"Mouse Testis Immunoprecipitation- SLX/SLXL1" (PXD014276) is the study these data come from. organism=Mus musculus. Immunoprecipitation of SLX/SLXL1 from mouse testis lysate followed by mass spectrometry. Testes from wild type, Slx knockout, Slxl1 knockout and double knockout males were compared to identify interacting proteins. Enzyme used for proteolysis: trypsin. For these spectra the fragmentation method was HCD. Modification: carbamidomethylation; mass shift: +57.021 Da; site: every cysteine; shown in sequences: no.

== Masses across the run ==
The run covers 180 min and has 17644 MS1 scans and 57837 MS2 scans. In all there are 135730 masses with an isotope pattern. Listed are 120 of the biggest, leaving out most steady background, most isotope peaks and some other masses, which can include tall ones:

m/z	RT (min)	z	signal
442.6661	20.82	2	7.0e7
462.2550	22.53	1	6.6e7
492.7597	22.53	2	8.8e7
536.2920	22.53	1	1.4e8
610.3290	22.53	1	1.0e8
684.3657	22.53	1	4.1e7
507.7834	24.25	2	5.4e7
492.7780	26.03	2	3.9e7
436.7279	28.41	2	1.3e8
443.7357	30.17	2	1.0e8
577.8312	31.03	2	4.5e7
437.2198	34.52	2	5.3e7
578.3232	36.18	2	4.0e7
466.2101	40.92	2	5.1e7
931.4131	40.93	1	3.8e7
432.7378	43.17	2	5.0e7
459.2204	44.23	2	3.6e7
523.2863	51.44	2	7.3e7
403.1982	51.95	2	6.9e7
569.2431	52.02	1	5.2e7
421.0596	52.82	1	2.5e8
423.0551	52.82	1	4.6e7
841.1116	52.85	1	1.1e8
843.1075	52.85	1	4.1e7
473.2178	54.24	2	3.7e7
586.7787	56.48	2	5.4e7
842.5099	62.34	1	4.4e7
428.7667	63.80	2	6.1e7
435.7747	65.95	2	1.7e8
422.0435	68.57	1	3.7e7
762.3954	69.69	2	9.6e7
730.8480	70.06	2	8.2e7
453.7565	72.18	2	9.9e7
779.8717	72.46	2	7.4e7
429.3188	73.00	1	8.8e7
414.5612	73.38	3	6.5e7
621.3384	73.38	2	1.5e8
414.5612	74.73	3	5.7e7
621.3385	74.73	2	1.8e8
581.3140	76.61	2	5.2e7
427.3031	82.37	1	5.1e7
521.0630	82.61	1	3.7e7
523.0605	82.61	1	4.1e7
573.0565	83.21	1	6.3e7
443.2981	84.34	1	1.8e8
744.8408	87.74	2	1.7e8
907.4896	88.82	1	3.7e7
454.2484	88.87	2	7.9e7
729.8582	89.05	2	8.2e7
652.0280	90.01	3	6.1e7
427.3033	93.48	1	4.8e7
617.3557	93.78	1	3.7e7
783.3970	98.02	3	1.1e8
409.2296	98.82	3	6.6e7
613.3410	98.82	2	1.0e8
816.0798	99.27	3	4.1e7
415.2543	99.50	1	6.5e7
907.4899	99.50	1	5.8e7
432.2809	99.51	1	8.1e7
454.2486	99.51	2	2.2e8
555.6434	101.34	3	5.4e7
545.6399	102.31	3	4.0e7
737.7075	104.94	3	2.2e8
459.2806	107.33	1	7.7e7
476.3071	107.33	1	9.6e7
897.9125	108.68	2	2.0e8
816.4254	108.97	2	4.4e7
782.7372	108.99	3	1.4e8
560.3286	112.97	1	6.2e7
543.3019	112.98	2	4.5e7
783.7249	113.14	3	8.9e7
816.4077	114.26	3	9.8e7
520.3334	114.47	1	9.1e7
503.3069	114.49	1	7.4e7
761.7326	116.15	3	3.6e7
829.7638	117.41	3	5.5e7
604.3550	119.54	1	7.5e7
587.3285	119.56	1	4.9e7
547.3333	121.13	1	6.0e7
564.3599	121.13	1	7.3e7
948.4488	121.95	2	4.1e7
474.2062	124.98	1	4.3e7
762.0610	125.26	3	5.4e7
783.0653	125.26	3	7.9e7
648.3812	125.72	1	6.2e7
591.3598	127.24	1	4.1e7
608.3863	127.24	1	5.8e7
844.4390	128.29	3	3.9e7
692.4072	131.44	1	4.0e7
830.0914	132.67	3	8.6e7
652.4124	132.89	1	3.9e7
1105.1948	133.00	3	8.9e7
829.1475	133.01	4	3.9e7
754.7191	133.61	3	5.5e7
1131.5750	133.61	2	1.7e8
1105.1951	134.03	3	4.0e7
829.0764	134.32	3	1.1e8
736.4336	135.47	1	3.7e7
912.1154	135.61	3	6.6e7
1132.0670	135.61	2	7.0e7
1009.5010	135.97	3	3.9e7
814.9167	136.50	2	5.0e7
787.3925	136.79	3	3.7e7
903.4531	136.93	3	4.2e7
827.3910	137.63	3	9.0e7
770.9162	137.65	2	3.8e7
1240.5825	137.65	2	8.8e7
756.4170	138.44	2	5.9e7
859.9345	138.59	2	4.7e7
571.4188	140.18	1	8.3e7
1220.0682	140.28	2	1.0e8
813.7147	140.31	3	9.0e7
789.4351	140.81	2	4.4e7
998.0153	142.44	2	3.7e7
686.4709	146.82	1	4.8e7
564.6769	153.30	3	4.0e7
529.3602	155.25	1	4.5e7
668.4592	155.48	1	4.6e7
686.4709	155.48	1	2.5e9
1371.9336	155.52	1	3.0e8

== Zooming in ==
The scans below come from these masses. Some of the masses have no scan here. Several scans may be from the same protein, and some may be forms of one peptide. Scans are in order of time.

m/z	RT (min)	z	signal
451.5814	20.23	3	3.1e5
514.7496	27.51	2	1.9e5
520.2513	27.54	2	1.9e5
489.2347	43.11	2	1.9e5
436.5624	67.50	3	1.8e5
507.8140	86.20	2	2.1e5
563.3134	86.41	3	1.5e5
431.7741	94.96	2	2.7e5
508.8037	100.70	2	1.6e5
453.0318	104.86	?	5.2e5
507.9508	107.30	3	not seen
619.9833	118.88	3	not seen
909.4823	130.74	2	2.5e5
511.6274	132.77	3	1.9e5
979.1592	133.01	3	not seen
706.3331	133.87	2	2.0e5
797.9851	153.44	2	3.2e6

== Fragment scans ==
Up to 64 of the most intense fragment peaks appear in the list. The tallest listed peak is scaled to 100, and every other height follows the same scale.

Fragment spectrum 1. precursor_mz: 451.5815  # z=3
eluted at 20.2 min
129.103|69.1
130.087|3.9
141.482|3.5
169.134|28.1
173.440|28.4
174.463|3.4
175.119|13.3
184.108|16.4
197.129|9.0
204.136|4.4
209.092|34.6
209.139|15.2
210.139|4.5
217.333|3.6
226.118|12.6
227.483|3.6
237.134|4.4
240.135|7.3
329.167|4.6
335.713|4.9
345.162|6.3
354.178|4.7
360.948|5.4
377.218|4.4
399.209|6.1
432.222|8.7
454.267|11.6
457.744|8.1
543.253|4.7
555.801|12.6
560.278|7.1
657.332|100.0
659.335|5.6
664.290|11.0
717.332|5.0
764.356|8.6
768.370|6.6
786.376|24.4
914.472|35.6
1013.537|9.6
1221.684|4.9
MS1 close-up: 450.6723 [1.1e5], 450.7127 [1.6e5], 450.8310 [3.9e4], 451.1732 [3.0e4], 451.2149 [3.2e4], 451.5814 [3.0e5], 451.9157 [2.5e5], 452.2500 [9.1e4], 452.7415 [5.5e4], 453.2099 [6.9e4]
Call: NKPVKEPQQER
P(correct): 0.99
Marked peaks:
- int PV-CO, 169.134
- y1, 175.119
- int PV, 197.129
- b2-NH3, 226.118
- y5²⁺, 329.167
- int PQQ, 354.178
- y3, 432.222
- int PVKE, 454.267
- y7²⁺, 457.744
- y4-NH3, 543.253
- y9²⁺, 555.801
- y4, 560.278
- y5, 657.332
- y6-H2O, 768.370
- y6, 786.376
- y7, 914.472
- y8, 1013.537

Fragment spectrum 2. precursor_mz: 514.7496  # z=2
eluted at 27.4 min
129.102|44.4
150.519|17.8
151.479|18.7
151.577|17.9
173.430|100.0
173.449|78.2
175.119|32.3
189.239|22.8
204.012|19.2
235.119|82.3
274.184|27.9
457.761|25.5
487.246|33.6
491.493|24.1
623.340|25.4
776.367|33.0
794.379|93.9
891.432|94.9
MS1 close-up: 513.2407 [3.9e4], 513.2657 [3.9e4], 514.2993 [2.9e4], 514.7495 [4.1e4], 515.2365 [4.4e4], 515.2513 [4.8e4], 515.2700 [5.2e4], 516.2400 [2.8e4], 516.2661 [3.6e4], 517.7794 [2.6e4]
Call: HPSQYSGPR
P(correct): 0.90
Marked peaks:
- y1, 175.119
- b2, 235.119
- y7-H2O, 776.367
- y7, 794.379
- y8, 891.432

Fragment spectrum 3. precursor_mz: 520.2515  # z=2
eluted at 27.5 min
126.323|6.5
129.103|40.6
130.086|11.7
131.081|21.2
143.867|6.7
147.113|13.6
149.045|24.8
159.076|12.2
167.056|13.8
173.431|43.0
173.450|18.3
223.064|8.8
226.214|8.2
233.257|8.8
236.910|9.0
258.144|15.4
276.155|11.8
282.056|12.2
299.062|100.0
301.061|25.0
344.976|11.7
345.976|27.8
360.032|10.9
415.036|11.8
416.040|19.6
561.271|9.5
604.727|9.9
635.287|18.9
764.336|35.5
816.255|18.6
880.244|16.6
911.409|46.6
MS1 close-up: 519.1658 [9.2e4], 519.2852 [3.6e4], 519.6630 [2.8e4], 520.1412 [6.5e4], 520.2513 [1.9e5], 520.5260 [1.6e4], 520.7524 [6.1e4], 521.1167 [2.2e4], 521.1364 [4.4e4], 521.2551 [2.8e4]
Call: KFETEEEK
P(correct): 0.99
Marked peaks:
- y1-H2O, 129.103
- y1-NH3, 130.086
- y1, 147.113
- y2-H2O, 258.144
- y2, 276.155
- y5, 635.287

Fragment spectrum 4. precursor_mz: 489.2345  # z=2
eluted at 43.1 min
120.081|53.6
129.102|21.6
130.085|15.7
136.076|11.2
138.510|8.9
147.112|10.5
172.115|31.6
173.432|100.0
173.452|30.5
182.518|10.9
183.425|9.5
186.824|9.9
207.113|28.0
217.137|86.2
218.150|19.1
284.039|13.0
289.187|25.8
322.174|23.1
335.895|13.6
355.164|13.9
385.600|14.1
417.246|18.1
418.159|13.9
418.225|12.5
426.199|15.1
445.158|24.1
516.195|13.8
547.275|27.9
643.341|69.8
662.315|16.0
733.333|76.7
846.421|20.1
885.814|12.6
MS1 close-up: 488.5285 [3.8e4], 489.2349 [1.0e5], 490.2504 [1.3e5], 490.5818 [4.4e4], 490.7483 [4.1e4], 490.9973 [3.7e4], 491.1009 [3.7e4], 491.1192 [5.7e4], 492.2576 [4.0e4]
Call: MLADEEAAK
P(correct): 0.99
Marked peaks:
- y1-H2O, 129.102
- y1-NH3, 130.085
- y1, 147.112
- a2, 217.137
- y2, 218.150
- y3, 289.187
- y4, 418.225
- int ADEE, 445.158
- y5, 547.275
- y7, 733.333
- y8, 846.421

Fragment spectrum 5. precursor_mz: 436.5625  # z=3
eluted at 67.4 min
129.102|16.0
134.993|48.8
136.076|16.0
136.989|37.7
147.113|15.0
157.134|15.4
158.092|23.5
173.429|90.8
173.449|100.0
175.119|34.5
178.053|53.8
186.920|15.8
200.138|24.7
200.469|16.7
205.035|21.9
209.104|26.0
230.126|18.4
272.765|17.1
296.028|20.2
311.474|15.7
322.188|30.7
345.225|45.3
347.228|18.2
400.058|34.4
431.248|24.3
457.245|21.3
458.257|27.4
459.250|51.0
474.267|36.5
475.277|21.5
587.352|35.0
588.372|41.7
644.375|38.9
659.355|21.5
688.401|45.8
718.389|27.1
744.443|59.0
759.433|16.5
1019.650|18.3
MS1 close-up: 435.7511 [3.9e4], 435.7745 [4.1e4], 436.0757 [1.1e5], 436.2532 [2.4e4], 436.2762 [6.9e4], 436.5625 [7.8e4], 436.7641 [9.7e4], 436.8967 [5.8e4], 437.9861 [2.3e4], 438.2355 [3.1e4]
Call: AHIHMMLEGLR
P(correct): 0.99
Marked peaks:
- y1-NH3, 158.092
- y1, 175.119
- b2, 209.104
- b4²⁺, 230.126
- b3, 322.188
- y3, 345.225
- y4-NH3, 457.245
- b4, 459.250
- y4, 474.267
- y5, 587.352
- y6, 718.389

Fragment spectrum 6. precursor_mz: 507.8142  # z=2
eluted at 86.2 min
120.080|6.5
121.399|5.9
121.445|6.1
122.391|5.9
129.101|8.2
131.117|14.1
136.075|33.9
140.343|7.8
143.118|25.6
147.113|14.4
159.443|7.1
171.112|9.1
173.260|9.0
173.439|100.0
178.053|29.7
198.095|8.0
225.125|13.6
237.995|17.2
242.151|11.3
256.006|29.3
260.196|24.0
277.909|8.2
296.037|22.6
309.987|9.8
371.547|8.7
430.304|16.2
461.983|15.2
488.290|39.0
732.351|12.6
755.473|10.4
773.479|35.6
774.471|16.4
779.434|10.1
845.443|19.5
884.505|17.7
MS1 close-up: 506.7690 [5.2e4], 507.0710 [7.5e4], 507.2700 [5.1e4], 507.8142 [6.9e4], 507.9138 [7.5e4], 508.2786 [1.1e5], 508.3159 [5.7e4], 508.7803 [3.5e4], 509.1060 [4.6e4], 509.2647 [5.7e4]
Call: LQETIGILK
P(correct): 0.85
Marked peaks:
- y1-H2O, 129.101
- y1, 147.113
- b2-NH3, 225.125
- b2, 242.151
- y2, 260.196
- y4, 430.304
- y7-H2O, 755.473
- y7, 773.479
- y8-NH3, 884.505

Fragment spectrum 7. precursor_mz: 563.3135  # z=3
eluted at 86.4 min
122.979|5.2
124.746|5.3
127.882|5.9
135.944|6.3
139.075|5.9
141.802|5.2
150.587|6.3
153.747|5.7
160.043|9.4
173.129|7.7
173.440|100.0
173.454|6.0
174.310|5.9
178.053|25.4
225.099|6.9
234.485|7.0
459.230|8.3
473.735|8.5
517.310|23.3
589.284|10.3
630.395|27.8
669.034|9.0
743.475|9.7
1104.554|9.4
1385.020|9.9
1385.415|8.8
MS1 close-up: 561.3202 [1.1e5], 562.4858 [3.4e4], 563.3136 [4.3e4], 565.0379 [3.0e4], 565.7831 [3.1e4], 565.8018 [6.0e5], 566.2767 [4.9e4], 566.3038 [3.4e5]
Call: SHLHNIDQLLTLQR
P(correct): 0.90
Marked peaks:
- b2, 225.099
- y4, 517.310
- b5, 589.284
- y5, 630.395
- y6, 743.475

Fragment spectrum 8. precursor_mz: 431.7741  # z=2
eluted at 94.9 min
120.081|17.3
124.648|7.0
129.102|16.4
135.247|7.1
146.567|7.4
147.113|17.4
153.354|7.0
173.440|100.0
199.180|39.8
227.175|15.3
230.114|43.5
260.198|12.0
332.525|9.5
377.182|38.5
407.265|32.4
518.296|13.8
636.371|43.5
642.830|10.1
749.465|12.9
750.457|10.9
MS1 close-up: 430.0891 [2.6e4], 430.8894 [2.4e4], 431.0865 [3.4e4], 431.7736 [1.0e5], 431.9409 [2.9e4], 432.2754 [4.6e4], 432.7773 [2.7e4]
Call: LLTQFLK
P(correct): 0.99
Marked peaks:
- F immonium, 120.081
- y1-H2O, 129.102
- y1, 147.113
- a2, 199.180
- b2, 227.175
- int TQ, 230.114
- y2, 260.198
- int TQF, 377.182
- y3, 407.265
- y4-NH3, 518.296
- y5, 636.371

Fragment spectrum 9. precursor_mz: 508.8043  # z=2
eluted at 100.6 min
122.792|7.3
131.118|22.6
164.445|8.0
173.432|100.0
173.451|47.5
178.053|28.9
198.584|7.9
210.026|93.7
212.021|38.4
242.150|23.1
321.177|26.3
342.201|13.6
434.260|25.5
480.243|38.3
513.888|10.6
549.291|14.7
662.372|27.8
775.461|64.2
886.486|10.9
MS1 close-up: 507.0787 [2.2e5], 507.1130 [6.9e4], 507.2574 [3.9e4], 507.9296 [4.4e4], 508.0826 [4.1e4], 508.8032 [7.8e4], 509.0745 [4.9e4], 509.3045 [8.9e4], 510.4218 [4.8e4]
Call: LQLLDISSK
P(correct): 0.99
Marked peaks:
- b2, 242.150
- y3, 321.177
- int LLD, 342.201
- y4, 434.260
- y5, 549.291
- y6, 662.372
- y7, 775.461
- y8-NH3, 886.486

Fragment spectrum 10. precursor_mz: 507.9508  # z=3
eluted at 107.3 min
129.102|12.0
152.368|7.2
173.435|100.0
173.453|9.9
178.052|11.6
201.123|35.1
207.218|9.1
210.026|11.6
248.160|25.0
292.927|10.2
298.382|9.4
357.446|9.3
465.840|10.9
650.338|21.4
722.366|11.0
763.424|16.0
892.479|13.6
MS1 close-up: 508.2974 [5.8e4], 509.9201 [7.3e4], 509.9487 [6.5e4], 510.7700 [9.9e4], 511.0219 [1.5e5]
Call: KSSLLTELSDSLTK
P(correct): 0.90
Marked peaks:
- y1-H2O, 129.102
- y2, 248.160
- y6, 650.338
- y7, 763.424
- y8, 892.479

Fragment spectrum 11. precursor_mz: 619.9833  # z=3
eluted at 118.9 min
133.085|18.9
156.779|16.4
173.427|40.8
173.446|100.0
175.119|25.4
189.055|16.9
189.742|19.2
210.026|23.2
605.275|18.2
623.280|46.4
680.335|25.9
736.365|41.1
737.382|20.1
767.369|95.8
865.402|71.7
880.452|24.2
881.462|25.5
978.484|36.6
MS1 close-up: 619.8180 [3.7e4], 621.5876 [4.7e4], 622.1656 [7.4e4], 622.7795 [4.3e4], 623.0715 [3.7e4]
Call: ELHQDIEILSQTFER
P(correct): 0.99
Marked peaks:
- y1, 175.119
- b5-H2O, 605.275
- b5, 623.280
- y5, 680.335
- b6, 736.365
- y6, 767.369
- b7, 865.402
- y7, 880.452
- y7+i, 881.462
- b8, 978.484

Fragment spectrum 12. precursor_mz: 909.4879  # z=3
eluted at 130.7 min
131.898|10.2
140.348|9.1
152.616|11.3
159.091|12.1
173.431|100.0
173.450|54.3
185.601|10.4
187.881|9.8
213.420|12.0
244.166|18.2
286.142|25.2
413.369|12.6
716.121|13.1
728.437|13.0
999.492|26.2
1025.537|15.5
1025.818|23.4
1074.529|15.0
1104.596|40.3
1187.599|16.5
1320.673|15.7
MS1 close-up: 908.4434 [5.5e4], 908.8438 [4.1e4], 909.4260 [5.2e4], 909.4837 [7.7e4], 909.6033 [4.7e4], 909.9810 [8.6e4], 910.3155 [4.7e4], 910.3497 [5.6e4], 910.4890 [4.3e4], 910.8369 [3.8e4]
Call: unidentified

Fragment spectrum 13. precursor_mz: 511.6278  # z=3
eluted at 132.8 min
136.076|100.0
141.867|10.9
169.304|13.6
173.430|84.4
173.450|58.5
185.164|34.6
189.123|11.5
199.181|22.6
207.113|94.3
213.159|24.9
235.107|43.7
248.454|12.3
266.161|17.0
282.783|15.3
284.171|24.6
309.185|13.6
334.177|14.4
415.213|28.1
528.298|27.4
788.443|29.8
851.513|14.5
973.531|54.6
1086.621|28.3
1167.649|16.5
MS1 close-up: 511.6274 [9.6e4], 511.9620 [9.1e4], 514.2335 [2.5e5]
Call: AYVLLGQFLLMHK
P(correct): 0.99
Marked peaks:
- Y immonium, 136.076
- int VL-CO, 185.164
- a2, 207.113
- int VL, 213.159
- b2, 235.107
- y2-H2O, 266.161
- y2, 284.171
- b3, 334.177
- y3, 415.213
- y4, 528.298
- y6, 788.443
- y8, 973.531
- y9, 1086.621

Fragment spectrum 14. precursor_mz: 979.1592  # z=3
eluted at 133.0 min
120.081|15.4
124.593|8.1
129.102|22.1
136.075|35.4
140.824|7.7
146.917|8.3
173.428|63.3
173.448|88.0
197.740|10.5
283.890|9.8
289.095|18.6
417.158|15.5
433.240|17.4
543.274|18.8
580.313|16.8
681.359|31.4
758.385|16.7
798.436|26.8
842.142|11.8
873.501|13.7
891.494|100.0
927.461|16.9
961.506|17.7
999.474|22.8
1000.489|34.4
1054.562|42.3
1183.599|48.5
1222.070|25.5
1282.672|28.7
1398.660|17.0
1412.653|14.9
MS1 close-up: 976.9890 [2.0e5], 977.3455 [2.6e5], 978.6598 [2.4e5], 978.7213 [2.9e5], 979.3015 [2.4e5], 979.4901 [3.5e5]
Call: VKAEDVGVYYCQQLVEYPLTFGAGTK
P(correct): 0.90
Marked peaks:
- F immonium, 120.081
- y1-H2O, 129.102
- Y immonium, 136.075
- int CQ, 289.095
- int CQQ, 417.158
- y5, 433.240
- b5, 543.274
- y6, 580.313
- y7, 681.359
- b8, 798.436
- y9, 891.494
- b9, 961.506
- y10, 1054.562
- y11, 1183.599
- y12, 1282.672
- b12, 1412.653

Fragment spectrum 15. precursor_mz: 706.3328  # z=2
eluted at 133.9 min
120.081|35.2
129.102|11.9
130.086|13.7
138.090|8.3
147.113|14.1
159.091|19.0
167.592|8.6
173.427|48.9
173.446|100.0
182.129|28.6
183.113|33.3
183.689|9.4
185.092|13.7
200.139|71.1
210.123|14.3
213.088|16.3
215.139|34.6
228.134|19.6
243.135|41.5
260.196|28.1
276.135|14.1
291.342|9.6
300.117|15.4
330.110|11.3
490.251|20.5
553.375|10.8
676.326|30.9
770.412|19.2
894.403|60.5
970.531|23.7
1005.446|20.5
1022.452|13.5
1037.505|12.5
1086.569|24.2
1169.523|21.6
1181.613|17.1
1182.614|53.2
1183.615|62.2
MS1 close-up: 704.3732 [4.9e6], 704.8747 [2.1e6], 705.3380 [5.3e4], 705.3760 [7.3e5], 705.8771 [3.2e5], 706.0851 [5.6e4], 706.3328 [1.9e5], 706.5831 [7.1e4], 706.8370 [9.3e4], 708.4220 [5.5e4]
Call: LEFQSMWDDLK
P(correct): 0.99
Marked peaks:
- F immonium, 120.081
- y1-H2O, 129.102
- y1-NH3, 130.086
- y1, 147.113
- W immonium, 159.091
- a2, 215.139
- b2, 243.135
- y2, 260.196
- y4, 490.251
- y5, 676.326
- y7, 894.403
- y8-NH3, 1005.446
- y8, 1022.452
- y9, 1169.523

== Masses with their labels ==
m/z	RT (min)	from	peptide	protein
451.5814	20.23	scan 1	NKPVKEPQQER	Acr
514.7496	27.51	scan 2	HPSQYSGPR	Acr
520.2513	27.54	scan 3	KFETEEEK	Ccdc65
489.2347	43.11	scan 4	MLADEEAAK	Ccdc65
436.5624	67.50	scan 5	AHIHMMLEGLR	Uxt
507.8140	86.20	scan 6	LQETIGILK	Ccdc65
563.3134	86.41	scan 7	SHLHNIDQLLTLQR	Ccdc65
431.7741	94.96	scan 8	LLTQFLK	Ccdc65
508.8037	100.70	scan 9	LQLLDISSK	Ccdc65
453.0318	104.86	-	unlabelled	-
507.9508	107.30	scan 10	KSSLLTELSDSLTK	Uxt
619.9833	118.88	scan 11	ELHQDIEILSQTFER	Ccdc65
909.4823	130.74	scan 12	unlabelled	-
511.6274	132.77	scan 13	AYVLLGQFLLMHK	Banf2
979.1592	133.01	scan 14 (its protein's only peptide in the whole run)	VKAEDVGVYYCQQLVEYPLTFGAGTK	Ig kappa chain V-II region MOPC 167 (P01626) (rests on one peptide)
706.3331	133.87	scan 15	LEFQSMWDDLK	Ccdc65
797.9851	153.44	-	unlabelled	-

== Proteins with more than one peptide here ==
- Scans 1 and 2: 2 peptides of Acrosin (Acr, P23578). These scans cover residues 114-124 and 405-413 of its 436 residues.
- Scans 3, 4, 6, 7, 8, 9, 11 and 15: 8 peptides of Dynein regulatory complex subunit 2 (Ccdc65, Q8VHI7). These scans cover residues 28-36, 41-47, 79-93, 122-135, 194-204, 271-279, 358-365 and 426-434 of its 493 residues.
- Scans 5 and 10: 2 peptides of Protein UXT (Uxt, Q9WTZ0). These scans cover residues 113-126 and 133-143 of its 157 residues.